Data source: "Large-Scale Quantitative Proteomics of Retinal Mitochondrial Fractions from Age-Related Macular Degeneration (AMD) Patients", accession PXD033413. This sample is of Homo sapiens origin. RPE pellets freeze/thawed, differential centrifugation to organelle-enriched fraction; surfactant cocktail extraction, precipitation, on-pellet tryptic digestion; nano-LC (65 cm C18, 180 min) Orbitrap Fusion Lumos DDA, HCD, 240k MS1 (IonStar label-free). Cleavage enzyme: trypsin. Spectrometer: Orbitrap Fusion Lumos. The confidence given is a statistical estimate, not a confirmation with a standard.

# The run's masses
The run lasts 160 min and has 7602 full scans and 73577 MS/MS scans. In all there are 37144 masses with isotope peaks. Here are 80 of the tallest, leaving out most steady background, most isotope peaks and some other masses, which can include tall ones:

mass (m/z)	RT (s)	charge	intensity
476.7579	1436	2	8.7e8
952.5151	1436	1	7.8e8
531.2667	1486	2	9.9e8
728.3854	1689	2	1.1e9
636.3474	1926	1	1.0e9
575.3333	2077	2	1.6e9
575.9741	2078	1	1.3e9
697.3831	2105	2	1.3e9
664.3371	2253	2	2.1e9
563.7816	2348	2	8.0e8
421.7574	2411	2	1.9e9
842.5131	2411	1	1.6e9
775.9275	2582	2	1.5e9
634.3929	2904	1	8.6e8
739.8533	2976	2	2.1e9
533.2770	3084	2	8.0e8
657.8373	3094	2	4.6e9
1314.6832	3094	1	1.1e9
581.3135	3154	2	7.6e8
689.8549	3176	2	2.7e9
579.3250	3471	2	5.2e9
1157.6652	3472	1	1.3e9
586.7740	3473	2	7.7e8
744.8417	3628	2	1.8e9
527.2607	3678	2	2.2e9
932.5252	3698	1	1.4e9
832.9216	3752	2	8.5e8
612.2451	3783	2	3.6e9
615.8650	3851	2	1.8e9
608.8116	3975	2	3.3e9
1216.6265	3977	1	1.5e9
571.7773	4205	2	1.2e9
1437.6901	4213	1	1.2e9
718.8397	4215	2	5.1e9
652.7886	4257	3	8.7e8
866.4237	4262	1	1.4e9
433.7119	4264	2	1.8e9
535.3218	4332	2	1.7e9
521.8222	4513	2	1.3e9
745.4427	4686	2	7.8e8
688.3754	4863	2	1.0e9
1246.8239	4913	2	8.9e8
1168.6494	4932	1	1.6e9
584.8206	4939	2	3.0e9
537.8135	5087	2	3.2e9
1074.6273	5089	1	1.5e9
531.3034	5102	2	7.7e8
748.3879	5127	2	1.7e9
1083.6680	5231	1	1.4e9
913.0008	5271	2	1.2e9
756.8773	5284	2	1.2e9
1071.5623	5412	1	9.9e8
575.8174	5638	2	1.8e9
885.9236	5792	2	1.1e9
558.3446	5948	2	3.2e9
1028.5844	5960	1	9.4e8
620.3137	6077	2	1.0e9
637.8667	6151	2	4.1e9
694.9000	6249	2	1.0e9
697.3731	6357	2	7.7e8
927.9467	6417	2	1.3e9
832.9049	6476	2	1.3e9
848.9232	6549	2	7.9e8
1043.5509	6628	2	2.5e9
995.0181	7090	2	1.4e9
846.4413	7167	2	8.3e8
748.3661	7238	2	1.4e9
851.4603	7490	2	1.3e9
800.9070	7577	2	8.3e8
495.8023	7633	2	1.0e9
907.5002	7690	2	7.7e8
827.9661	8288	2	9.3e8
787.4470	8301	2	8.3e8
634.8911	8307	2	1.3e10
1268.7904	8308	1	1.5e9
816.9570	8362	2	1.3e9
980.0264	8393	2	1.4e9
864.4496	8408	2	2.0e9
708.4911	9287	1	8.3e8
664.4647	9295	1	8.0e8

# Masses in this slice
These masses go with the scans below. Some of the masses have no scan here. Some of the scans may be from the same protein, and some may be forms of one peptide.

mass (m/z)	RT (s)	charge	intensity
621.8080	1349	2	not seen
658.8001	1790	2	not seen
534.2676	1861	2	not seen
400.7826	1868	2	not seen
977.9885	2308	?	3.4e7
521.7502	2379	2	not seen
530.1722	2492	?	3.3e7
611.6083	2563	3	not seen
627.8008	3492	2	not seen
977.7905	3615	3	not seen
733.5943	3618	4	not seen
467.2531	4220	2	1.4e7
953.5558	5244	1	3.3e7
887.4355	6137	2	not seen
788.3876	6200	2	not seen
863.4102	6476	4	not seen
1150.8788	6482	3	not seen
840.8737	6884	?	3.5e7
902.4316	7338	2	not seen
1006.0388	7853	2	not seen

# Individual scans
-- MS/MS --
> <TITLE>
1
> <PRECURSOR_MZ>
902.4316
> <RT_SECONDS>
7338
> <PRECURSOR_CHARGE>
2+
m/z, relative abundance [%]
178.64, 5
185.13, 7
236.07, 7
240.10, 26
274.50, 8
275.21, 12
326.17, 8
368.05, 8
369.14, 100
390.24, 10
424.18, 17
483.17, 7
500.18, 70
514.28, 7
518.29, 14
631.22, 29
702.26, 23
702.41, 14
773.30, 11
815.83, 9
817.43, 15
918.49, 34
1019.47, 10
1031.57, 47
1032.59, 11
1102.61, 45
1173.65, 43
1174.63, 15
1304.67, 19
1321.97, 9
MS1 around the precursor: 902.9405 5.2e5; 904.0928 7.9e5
Plausible peptides: {"[-17.0265]-QQEMMAALTDAIQDKK": "secure"}
Annotated peaks:
185.13	internal AL
240.10	b2
275.21	y2
369.14	b3
390.24	y3
500.18	b4
518.29	y4
631.22	b5
702.26	b6
702.41	y6
773.30	b7
817.43	y7
918.49	y8
1031.57	y9
1102.61	y10
1173.65	y11
1304.67	y12

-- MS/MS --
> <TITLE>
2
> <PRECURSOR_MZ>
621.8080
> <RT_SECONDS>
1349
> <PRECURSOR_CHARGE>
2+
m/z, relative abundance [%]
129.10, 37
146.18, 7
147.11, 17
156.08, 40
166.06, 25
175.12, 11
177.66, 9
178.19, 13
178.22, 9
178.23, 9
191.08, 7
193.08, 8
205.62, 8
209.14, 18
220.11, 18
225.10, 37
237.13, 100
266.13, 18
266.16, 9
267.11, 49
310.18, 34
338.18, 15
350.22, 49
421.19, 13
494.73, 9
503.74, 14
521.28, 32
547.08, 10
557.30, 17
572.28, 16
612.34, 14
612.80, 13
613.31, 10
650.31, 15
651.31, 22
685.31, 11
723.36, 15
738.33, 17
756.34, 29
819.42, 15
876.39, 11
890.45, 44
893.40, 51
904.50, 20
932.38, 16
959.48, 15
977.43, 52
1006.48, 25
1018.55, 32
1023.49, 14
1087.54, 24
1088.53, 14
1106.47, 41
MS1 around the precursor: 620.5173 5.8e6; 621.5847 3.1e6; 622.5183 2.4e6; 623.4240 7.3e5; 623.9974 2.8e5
Plausible peptides: {"VHIHATYHQH": "secure"}
Annotated peaks:
156.08	y1
209.14	a2
237.13	b2
266.13	y2-18
267.11	y2-17
350.22	b3
421.19	y3
494.73	y8-18(2+)
503.74	y8(2+)
572.28	y9(2+)
612.80	prec-18(2+)
685.31	y5
738.33	y6-18
756.34	y6
876.39	y7-17
893.40	y7
959.48	b8
1006.48	y8
1087.54	b9

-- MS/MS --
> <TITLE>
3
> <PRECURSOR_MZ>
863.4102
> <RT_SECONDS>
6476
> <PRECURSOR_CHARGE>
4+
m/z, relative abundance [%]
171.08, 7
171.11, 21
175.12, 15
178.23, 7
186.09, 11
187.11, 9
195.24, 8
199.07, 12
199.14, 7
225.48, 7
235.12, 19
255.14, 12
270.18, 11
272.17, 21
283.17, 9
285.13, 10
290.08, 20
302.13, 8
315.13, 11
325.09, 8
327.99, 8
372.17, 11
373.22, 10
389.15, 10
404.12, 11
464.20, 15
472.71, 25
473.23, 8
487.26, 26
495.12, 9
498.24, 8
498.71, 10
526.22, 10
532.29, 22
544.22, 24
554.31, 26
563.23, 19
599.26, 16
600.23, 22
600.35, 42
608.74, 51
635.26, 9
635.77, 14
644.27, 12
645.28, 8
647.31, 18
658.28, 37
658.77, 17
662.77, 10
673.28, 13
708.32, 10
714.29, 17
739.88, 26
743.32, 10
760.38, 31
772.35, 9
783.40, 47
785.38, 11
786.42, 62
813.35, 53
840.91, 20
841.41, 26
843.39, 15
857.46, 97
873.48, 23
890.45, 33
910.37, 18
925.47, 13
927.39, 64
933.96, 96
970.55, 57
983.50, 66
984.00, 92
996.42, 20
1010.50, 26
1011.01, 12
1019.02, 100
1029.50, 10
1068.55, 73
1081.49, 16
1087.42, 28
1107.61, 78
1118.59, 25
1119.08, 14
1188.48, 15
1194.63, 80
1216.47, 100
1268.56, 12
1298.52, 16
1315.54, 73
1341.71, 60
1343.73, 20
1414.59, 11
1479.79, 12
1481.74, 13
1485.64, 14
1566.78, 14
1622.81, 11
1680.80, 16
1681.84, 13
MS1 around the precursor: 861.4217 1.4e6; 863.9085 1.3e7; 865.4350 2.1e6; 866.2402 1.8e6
Plausible peptides: {"ANEFHDVNC[+57.0215]EVVAVSVDSHFSHLAWINTPR": "secure"}
Annotated peaks:
171.11	internal VA
175.12	y1
186.09	b2
187.11	internal VS
199.14	internal VV
255.14	y2-17
270.18	internal VVA
272.17	y2
285.13	internal FH
290.08	internal C[+57.0215]E
302.13	internal SVD
315.13	b3
372.17	internal SHF
373.22	y3
389.15	internal C[+57.0215]EV
404.12	internal NC[+57.0215]E
464.20	b8(2+)
487.26	y4
544.22	b9(2+)
554.31	y9(2+)
599.26	b5
600.23	b10-17(2+)
600.35	y5
608.74	b10(2+)
658.28	b11(2+)
714.29	b6
739.88	y12(2+)
743.32	b13(2+)
783.40	y13(2+)
786.42	y6
813.35	b7
840.91	y14(2+)
841.41	y14(2+) 13C
857.46	y7
890.45	y15(2+)
910.37	b8-17
927.39	b8
933.96	y16(2+)
970.55	y8
983.50	y17(2+)
984.00	y17(2+) 13C
1010.50	y18-17(2+)
1019.02	y18(2+)
1068.55	y19(2+)
1087.42	b9
1107.61	y9
1188.48	a10
1194.63	y10
1216.47	b10
1298.52	b11-17
1315.54	b11
1341.71	y11
1414.59	b12
1485.64	b13
1680.80	y14

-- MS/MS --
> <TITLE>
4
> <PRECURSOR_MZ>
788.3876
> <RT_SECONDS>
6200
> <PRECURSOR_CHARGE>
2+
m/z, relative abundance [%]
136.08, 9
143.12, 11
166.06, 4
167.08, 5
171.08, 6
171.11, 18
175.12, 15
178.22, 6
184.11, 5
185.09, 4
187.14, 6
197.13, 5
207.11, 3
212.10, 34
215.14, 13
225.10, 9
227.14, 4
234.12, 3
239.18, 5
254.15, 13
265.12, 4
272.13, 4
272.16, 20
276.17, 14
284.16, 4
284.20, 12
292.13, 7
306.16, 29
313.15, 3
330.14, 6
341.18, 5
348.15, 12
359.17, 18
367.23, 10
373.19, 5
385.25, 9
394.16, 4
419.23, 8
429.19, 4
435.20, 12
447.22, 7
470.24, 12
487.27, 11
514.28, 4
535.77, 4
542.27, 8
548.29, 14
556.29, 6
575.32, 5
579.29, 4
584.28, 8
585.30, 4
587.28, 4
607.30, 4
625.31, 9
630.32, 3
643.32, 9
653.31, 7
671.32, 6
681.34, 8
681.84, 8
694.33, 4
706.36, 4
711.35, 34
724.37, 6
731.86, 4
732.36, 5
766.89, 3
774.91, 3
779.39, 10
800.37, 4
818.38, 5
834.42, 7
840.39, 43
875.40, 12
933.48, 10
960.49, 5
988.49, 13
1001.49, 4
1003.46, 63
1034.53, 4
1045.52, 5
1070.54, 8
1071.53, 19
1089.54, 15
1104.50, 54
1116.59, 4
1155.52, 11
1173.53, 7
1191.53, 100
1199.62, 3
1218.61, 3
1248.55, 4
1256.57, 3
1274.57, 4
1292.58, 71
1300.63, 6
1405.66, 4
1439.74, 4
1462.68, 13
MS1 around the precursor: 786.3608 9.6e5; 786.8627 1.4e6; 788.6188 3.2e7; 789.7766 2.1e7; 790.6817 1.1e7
Plausible peptides: {"LGLTSTYEYLEMR": "secure"}
Annotated peaks:
136.08	Y immonium
143.12	a2
171.11	b2
175.12	y1
187.14	internal LT-28
197.13	internal LT-18
215.14	internal LT
254.15	internal GLT-18
265.12	internal TY
272.16	internal GLT
284.20	b3
306.16	y2
367.23	b4-18
385.25	b4
394.16	internal TYE
435.20	y3
548.29	y4
711.35	y5
840.39	y6
1003.46	y7
1104.50	y8
1173.53	y9-18
1191.53	y9
1274.57	y10-18
1292.58	y10
1405.66	y11
1462.68	y12

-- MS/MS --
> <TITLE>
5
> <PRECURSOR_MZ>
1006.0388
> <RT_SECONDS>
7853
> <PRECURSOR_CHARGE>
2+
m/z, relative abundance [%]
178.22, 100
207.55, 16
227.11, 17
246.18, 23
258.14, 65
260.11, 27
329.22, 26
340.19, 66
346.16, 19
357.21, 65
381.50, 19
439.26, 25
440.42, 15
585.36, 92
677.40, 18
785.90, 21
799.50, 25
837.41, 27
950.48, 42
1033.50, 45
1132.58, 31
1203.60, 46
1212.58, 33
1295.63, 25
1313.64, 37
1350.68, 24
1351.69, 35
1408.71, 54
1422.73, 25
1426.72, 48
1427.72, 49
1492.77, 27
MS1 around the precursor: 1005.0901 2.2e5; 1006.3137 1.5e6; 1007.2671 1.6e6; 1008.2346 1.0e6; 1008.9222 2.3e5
Plausible peptides: {"SGLVVEDHLFDTLPLEVK": "probable"}
Annotated peaks:
246.18	y2
258.14	b3
329.22	a4
340.19	internal PLE
357.21	b4
439.26	internal PLEV
585.36	y5
799.50	y7
837.41	b8
950.48	b9
1212.58	b11
1295.63	b12-18
1313.64	b12
1408.71	b13-18
1426.72	b13
1427.72	b13 13C

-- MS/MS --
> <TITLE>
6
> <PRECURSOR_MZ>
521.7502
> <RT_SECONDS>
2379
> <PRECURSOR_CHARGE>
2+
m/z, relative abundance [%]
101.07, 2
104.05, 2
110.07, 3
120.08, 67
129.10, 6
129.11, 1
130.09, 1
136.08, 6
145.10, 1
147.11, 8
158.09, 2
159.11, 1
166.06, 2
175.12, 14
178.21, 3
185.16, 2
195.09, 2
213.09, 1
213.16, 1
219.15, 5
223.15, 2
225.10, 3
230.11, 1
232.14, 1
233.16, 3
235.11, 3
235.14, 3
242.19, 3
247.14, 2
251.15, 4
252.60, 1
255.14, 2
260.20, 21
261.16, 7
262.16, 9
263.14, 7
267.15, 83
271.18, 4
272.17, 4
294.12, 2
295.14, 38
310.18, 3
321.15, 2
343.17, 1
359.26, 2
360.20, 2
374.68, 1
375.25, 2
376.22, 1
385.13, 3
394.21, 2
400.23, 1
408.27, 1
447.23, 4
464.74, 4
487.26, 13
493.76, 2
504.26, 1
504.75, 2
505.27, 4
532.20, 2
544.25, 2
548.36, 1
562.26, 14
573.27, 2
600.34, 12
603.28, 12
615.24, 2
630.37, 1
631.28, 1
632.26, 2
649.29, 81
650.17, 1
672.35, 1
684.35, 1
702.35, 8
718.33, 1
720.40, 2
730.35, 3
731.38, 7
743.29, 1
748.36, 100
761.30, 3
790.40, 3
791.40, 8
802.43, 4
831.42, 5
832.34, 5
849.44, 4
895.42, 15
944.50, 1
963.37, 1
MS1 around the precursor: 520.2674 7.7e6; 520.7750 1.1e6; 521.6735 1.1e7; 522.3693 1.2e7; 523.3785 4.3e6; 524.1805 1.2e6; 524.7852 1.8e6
Plausible peptides: {"FFVSS[+27.9949]SQGR": "probable"}
Annotated peaks:
101.07	Q immonium
120.08	F immonium
129.11	R immonium
158.09	y1-17
175.12	y1
219.15	internal FV-28
232.14	y2
247.14	internal FV
267.15	a2
295.14	b2
343.17	y3-17
360.20	y3
374.68	y7(2+)
394.21	b3
447.23	y4
544.25	y5-18
562.26	y5
631.28	y6-18
632.26	y6-17
649.29	y6
730.35	y7-18
748.36	y7
895.42	y8

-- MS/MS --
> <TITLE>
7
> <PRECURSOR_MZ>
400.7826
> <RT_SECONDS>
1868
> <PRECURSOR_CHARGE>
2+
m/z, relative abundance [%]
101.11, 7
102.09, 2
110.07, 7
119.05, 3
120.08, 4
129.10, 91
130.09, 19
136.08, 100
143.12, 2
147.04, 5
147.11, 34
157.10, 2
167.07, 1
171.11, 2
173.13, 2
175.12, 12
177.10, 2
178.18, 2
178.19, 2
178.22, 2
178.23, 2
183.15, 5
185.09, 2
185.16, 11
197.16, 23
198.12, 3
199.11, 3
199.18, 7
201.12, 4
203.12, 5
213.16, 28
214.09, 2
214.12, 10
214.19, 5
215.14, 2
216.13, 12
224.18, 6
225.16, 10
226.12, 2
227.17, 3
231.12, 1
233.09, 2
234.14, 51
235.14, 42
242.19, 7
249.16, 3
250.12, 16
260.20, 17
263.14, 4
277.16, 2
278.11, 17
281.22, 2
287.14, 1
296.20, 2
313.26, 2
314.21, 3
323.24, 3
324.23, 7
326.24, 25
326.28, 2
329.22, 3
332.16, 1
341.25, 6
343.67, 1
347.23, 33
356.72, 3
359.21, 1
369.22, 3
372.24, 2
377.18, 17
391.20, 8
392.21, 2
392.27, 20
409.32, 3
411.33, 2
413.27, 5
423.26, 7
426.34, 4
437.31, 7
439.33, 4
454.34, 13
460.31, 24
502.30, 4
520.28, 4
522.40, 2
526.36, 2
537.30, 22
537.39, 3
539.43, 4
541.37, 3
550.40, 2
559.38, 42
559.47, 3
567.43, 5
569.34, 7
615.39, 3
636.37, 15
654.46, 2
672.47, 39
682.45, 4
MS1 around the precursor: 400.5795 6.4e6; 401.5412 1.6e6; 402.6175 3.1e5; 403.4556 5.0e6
Plausible peptides: {"KLVIISK": "secure"}
Annotated peaks:
101.11	a1
129.10	y1-18
130.09	y1-17
147.11	y1
214.19	a2
216.13	y2-18
224.18	b2-18
225.16	b2-17
234.14	y2
242.19	b2
296.20	internal IIS-18
313.26	a3
314.21	internal IIS
323.24	b3-18
324.23	b3-17
326.24	internal LVI
329.22	y3-18
341.25	b3
347.23	y3
392.27	prec-17(2+)
413.27	internal VIIS
426.34	a4
437.31	b4-17
439.33	internal LVII
454.34	b4
460.31	y4
539.43	a5
541.37	y5-18
550.40	b5-17
559.38	y5
567.43	b5
654.46	b6
672.47	y6

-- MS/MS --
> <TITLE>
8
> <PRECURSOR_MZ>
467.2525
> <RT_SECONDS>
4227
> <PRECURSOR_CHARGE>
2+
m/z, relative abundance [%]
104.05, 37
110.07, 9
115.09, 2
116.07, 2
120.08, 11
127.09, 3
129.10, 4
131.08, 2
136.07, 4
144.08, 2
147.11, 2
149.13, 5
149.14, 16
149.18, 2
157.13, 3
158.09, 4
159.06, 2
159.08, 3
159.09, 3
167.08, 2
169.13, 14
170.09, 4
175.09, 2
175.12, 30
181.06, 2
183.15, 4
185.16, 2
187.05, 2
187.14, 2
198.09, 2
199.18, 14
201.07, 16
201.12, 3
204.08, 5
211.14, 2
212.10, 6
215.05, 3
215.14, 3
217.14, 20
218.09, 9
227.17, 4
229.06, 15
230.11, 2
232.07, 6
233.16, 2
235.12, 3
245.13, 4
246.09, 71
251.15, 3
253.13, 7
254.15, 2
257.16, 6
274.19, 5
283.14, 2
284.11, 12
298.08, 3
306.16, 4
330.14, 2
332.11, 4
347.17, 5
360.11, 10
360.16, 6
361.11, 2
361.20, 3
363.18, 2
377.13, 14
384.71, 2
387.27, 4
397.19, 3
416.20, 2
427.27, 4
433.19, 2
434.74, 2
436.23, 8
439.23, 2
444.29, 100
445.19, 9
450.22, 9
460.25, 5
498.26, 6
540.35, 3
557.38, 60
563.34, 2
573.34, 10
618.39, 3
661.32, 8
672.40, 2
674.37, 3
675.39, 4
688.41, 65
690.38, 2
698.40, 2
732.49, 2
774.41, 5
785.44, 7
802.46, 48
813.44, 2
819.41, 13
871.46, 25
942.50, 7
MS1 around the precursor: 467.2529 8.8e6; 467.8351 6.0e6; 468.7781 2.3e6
Plausible peptides: {"MNMIGLVR": "secure"}
Annotated peaks:
104.05	M immonium
158.09	y1-17
175.12	y1
217.14	internal MI-28
218.09	a2
229.06	b2-17
245.13	internal MI
246.09	b2
257.16	y2-17
274.19	y2
360.11	b3-17
377.13	b3
387.27	y3
416.20	internal NMIG
427.27	y4-17
444.29	y4
540.35	y5-17
557.38	y5
688.41	y6
785.44	y7-17
802.46	y7

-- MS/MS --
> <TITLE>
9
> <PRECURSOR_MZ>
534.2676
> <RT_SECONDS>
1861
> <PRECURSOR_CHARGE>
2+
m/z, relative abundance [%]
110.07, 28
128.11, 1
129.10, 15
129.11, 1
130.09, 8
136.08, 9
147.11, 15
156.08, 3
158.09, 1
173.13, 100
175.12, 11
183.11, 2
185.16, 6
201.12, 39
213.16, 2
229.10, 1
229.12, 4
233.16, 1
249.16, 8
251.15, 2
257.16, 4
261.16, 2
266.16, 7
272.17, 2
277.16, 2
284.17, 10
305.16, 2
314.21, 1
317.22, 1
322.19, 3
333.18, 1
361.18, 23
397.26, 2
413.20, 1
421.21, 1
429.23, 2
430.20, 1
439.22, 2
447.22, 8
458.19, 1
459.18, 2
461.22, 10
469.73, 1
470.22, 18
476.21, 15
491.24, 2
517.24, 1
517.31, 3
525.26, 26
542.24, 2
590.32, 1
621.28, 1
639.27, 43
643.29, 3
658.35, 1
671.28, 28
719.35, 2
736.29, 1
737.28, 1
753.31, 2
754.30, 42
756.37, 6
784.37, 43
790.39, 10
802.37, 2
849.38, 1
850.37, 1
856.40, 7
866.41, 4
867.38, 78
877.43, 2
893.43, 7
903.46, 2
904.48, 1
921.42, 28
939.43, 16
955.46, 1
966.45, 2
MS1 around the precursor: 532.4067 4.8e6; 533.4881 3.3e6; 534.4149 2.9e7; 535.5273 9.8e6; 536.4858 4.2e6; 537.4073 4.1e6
Plausible peptides: {"C[+39.9949]LREEIHK": "favoured"}
Annotated peaks:
110.07	H immonium
129.10	y1-18
129.11	R immonium
130.09	y1-17
147.11	y1
266.16	y2-18
284.17	y2
397.26	y3
413.20	b3
461.22	b7(2+)
525.26	prec-18(2+)
542.24	b4
643.29	a5
671.28	b5
756.37	a6
784.37	b6
893.43	a7
921.42	b7

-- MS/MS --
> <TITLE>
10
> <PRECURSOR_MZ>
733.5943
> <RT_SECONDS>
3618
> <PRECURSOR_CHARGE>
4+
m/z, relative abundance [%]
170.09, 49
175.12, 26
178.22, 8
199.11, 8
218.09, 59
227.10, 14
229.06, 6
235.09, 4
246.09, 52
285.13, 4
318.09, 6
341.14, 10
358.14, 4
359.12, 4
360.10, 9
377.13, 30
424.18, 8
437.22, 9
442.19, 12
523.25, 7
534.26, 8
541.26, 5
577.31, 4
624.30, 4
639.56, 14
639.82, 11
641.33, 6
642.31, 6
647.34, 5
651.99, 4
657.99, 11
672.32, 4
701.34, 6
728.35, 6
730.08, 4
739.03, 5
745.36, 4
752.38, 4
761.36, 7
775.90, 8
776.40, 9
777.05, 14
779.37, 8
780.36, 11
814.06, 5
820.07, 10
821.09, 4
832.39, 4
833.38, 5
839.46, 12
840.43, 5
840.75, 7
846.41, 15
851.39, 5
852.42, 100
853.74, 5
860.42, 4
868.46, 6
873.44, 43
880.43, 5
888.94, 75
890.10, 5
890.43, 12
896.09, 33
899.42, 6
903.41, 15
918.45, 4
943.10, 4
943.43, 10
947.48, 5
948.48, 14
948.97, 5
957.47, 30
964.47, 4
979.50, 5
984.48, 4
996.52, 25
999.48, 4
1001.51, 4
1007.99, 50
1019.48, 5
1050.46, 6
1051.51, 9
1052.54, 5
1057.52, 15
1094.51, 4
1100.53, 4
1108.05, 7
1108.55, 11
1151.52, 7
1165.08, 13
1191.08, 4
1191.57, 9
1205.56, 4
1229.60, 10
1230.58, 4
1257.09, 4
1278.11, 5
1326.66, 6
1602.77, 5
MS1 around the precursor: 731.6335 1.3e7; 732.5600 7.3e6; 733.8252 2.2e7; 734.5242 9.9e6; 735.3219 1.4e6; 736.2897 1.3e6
Plausible peptides: {"NMMPENTVTHPERPWDQGGITHLDR": "secure"}
Annotated peaks:
175.12	y1
199.11	internal PE-28
218.09	a2
227.10	internal PE
229.06	b2-17
246.09	b2
341.14	internal PEN
358.14	internal MPE
359.12	b3-18
360.10	b3-17
377.13	b3
442.19	internal PENT
541.26	internal PENTV
639.56	y22(4+)
639.82	y22(4+) 13C
641.33	y5
642.31	internal PENTVT
672.32	y23(4+)
739.03	y19(3+)
775.90	y13(2+)
776.40	y13(2+) 13C
777.05	y20(3+)
820.07	y21(3+)
852.42	y22(3+)
868.46	y8
880.43	y15-17(2+)
888.94	y15(2+)
896.09	y23(3+)
948.97	y16-17(2+)
957.47	y16(2+)
979.50	y9-17
996.52	y9
999.48	y17-17(2+)
1007.99	y17(2+)
1057.52	y18(2+)
1094.51	y10-17
1108.05	y19(2+)
1108.55	y19(2+) 13C
1165.08	y20(2+)
1229.60	y21(2+)
1278.11	y22(2+)

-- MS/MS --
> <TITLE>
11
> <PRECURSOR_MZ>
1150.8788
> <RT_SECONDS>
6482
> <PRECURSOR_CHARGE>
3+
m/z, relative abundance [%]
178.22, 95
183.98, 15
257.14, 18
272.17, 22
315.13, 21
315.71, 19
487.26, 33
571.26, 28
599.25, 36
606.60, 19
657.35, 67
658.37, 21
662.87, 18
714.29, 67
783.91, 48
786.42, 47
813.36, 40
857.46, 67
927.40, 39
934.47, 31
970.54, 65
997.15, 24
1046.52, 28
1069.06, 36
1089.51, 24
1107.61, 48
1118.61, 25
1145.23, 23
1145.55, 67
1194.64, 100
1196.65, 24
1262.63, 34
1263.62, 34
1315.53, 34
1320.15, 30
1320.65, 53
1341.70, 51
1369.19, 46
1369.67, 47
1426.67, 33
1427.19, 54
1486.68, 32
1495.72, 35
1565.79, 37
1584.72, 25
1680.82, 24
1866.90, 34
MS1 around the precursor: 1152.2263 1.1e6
Same neutral mass as scan 3, at another charge and at about the same time. The peaks in common include scan 3's y4, y6, y7, y8, y9, y10, y11 and y14.
Plausible peptides: {"ANEFHDVNC[+57.0215]EVVAVSVDSHFSHLAWINTPR": "secure"}
Annotated peaks:
272.17	y2
315.13	b3
487.26	y4
571.26	a5
599.25	b5
714.29	b6
786.42	y6
813.36	b7
857.46	y7
927.40	b8
970.54	y8
1107.61	y9
1194.64	y10
1262.63	y22(2+)
1315.53	b11
1341.70	y11
1369.19	y24(2+)
1426.67	y25(2+)
1486.68	y26-17(2+)
1565.79	y13
1584.72	b14
1680.82	y14
1866.90	y16

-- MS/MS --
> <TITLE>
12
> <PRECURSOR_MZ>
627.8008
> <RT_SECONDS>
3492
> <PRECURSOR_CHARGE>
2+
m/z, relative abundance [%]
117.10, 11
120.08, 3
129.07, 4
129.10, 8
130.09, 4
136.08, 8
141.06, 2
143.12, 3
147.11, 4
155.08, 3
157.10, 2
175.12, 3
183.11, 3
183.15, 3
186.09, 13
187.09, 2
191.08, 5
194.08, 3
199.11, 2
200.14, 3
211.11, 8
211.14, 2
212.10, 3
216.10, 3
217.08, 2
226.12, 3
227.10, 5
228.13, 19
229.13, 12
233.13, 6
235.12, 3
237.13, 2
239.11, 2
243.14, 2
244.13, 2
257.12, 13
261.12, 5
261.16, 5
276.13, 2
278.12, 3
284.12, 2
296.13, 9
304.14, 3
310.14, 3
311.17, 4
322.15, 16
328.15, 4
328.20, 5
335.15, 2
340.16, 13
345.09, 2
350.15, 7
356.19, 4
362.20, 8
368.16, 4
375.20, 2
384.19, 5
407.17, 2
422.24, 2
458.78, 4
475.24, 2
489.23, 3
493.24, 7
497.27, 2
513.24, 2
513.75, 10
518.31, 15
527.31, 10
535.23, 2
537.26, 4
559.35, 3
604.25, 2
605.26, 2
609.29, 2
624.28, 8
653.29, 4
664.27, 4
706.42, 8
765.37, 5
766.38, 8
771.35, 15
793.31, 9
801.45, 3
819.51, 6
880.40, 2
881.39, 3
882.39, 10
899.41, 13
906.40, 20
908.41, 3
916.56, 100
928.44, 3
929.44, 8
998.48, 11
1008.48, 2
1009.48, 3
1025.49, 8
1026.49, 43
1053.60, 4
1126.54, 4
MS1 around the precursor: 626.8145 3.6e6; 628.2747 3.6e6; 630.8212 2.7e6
Plausible peptides: {"GAGAVQFMMTNK": "secure"}
Annotated peaks:
120.08	F immonium
129.07	b2
129.10	y1-18
130.09	y1-17
147.11	y1
186.09	b3
228.13	internal GAV
229.13	a4
239.11	b4-18
244.13	y2-17
257.12	b4
261.16	y2
328.20	a5
356.19	b5
362.20	y3
375.20	internal VQF
407.17	internal QFM
475.24	y4-18
493.24	y4
624.28	y5
771.35	y6
881.39	y7-18
882.39	y7-17
899.41	y7
998.48	y8
1126.54	y10

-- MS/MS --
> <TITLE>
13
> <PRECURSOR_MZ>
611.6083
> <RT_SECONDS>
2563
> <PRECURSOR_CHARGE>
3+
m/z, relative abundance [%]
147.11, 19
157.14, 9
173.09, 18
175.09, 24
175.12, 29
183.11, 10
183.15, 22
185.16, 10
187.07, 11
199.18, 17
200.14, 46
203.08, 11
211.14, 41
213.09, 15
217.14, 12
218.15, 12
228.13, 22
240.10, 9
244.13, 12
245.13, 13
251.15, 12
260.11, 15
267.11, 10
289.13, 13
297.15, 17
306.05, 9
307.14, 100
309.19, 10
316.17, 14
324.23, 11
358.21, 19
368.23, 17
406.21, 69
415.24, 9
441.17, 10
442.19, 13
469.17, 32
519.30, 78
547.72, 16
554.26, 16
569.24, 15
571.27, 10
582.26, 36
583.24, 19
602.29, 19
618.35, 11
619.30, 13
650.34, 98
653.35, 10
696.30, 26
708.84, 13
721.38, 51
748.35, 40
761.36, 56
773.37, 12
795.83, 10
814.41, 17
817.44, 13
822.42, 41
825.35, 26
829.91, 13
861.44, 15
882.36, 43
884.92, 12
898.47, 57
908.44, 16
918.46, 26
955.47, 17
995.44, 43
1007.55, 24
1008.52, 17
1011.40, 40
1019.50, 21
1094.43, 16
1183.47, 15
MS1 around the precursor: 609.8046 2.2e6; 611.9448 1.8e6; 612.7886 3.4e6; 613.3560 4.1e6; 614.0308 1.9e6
Plausible peptides: {"S[+27.9949]SEHINEGETAMLVC[+57.0215]K": "uncertain", "SS[+27.9949]EHINEGETAMLVC[+57.0215]K": "uncertain"}
Same sequence; the site is what is uncertain.
Annotated peaks, assuming the first:
147.11	y1
173.09	internal TA
175.09	internal AM-28
187.07	internal EG
200.14	internal IN-28
203.08	internal AM
217.14	internal ML-28
228.13	internal IN
245.13	internal ML
251.15	internal HI
260.11	internal VC[+57.0215]
267.11	internal EH
289.13	y2-18
307.14	y2
316.17	internal AML
406.21	y3
415.24	internal AMLV
441.17	a4
469.17	b4
519.30	y4
547.72	b10-18(2+)
554.26	a5
582.26	b5
583.24	b11-18(2+)
650.34	y5
696.30	b6
721.38	y6
822.42	y7
825.35	b7
882.36	b8
1011.40	b9
1094.43	b10-18

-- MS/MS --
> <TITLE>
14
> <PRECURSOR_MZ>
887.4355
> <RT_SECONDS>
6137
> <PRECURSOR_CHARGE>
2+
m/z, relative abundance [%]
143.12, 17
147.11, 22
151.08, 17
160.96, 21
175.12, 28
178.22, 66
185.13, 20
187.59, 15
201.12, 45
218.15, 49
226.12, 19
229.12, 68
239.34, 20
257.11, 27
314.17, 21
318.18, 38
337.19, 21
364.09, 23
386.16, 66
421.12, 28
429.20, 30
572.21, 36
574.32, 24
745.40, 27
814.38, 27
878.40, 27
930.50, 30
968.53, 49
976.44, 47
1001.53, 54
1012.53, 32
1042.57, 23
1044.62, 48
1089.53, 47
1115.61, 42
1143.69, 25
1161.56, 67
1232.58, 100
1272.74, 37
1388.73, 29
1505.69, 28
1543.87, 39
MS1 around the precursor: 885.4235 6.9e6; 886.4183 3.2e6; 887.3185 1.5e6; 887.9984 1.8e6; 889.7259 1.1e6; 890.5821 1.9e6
Plausible peptides: {"VEEALAC[+57.0215]AVQELQDAK": "secure"}
Annotated peaks:
147.11	y1
201.12	a2
218.15	y2
229.12	b2
314.17	internal EAL
429.20	b4
574.32	y5
814.38	y7-17
930.50	y8
1001.53	y9
1161.56	y10
1232.58	y11

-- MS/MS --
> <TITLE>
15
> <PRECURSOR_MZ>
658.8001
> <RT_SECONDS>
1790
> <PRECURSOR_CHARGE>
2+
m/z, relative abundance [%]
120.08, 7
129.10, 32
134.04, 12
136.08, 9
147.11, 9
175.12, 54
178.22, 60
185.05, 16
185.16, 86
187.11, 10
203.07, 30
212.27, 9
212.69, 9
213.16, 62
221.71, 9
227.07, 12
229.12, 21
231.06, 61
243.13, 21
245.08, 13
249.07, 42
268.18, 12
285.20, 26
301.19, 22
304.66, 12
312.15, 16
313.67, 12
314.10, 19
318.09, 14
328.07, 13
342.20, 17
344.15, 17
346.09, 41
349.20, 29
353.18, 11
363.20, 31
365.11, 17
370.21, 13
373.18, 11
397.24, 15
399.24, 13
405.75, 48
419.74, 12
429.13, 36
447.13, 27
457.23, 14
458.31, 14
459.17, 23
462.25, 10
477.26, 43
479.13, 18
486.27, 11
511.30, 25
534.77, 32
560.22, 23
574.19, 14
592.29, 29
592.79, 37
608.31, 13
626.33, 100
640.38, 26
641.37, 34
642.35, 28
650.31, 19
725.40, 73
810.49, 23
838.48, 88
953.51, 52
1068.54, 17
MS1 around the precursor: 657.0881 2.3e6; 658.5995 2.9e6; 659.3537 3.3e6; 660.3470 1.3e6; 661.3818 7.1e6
Plausible peptides: {"RKPEDVLDDDD": "secure"}
Annotated peaks:
134.04	y1
185.16	internal VL-28
213.16	internal VL
227.07	internal ED-18
229.12	internal LD
231.06	y2-18
245.08	internal ED
249.07	y2
268.18	b2-17
285.20	b2
304.66	b5-18(2+)
313.67	b5(2+)
344.15	internal EDV
346.09	y3-18
363.20	b6(2+)
419.74	b7(2+)
457.23	internal EDVL
459.17	internal LDDD
477.26	b8(2+)
479.13	y4
511.30	b4
534.77	b9(2+)
574.19	y5-18
592.29	b10(2+)
592.79	b10(2+) 13C
608.31	b5-18
626.33	b5
725.40	b6
810.49	a7
838.48	b7
953.51	b8
1068.54	b9

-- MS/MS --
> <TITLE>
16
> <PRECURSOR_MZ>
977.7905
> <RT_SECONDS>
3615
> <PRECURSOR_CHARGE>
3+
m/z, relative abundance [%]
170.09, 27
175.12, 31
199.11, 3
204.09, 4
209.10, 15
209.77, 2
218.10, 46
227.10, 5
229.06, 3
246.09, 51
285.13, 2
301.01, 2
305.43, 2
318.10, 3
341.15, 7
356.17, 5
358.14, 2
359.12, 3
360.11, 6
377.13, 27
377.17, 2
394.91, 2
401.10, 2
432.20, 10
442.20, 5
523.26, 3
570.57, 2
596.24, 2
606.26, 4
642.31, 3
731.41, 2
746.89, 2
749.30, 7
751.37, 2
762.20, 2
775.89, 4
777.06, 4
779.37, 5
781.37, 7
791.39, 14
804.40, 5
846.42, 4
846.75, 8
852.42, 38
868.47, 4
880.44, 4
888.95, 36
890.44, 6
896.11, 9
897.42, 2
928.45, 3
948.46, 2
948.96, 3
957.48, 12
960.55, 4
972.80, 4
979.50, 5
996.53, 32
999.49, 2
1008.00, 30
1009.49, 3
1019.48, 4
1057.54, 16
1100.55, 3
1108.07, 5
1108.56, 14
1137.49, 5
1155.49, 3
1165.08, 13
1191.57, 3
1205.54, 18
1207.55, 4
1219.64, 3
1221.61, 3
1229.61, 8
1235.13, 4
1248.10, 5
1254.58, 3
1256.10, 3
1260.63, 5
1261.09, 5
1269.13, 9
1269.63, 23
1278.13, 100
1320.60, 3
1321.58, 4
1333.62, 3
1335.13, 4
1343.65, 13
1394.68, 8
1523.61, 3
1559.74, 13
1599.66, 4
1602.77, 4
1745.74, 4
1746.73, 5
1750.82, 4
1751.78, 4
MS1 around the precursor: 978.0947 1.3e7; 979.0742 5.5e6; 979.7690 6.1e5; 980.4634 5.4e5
Same neutral mass as scan 10, in a different charge state and at about the same time. Shared peaks include scan 10's y17(2+), y18(2+), y19(2+), y20(2+), y21(2+), y22(2+), y22(3+) and y23(3+).
Plausible peptides: {"NMMPENTVTHPERPWDQGGITHLDR": "secure"}
Annotated peaks:
175.12	y1
199.11	internal PE-28
218.10	a2
227.10	internal PE
229.06	b2-17
246.09	b2
341.15	internal PEN
358.14	internal DQGG
359.12	b3-18
360.11	b3-17
377.13	b3
442.20	internal PENT
523.26	y4-17
775.89	y13(2+)
781.37	internal PERPWD
852.42	y22(3+)
868.47	y8
880.44	y15-17(2+)
888.95	y15(2+)
896.11	y23(3+)
948.46	y16-18(2+)
948.96	y16-17(2+)
957.48	y16(2+)
979.50	y9-17
996.53	y9
999.49	y17-17(2+)
1008.00	y17(2+)
1057.54	y18(2+)
1108.07	y19(2+)
1137.49	b10-18
1155.49	b10
1165.08	y20(2+)
1229.61	y21(2+)
1256.10	b22-18(2+)
1269.13	y22-18(2+)
1269.63	y22-17(2+)
1278.13	y22(2+)
1335.13	y23-17(2+)
1343.65	y23(2+)
1394.68	y12
Probably mixed in: AHFDYDPSDDPYVPC[+57.0215]R, charge 2, m/z 977.40; its peaks: b2 209.10, b3 356.17, y3 432.20, b6 749.30, y6 791.39, y10 1205.54

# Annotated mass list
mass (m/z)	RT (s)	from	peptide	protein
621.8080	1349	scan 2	VHIHATYHQH	BSG
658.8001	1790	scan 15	RKPEDVLDDDD	BSG
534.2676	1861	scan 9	C[+39.9949]LREEIHK (uncertain)	TMED10, if the peptide is right
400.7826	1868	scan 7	KLVIISK	SLC5A5
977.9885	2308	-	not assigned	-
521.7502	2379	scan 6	FFVSS[+27.9949]SQGR	BSG
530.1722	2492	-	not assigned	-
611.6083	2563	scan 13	S[+27.9949]SEHINEGETAMLVC[+57.0215]K (site uncertain)	BSG
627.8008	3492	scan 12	GAGAVQFMMTNK	TMEM33
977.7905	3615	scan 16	NMMPENTVTHPERPWDQGGITHLDR	POMGNT2
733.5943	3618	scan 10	NMMPENTVTHPERPWDQGGITHLDR	POMGNT2
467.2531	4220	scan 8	MNMIGLVR	TMEM135
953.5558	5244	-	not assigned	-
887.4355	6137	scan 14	VEEALAC[+57.0215]AVQELQDAK	FYCO1
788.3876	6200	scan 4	LGLTSTYEYLEMR	SLC5A5
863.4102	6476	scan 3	ANEFHDVNC[+57.0215]EVVAVSVDSHFSHLAWINTPR	PRDX3
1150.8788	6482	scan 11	ANEFHDVNC[+57.0215]EVVAVSVDSHFSHLAWINTPR	PRDX3
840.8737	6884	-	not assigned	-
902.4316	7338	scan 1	[-17.0265]-QQEMMAALTDAIQDKK	GCN1
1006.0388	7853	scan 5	SGLVVEDHLFDTLPLEVK	LRRC8D

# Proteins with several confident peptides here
- Scans 2, 6, 13 and 15: 4 peptides of Basigin (BSG, P35613). These scans cover residues 79-88, 228-243, 274-282 and 349-359 of its 385 residues.
- Scans 4 and 7: 2 peptides of Sodium/iodide cotransporter (SLC5A5, Q92911). These scans cover residues 112-124 and 382-388 of its 643 residues.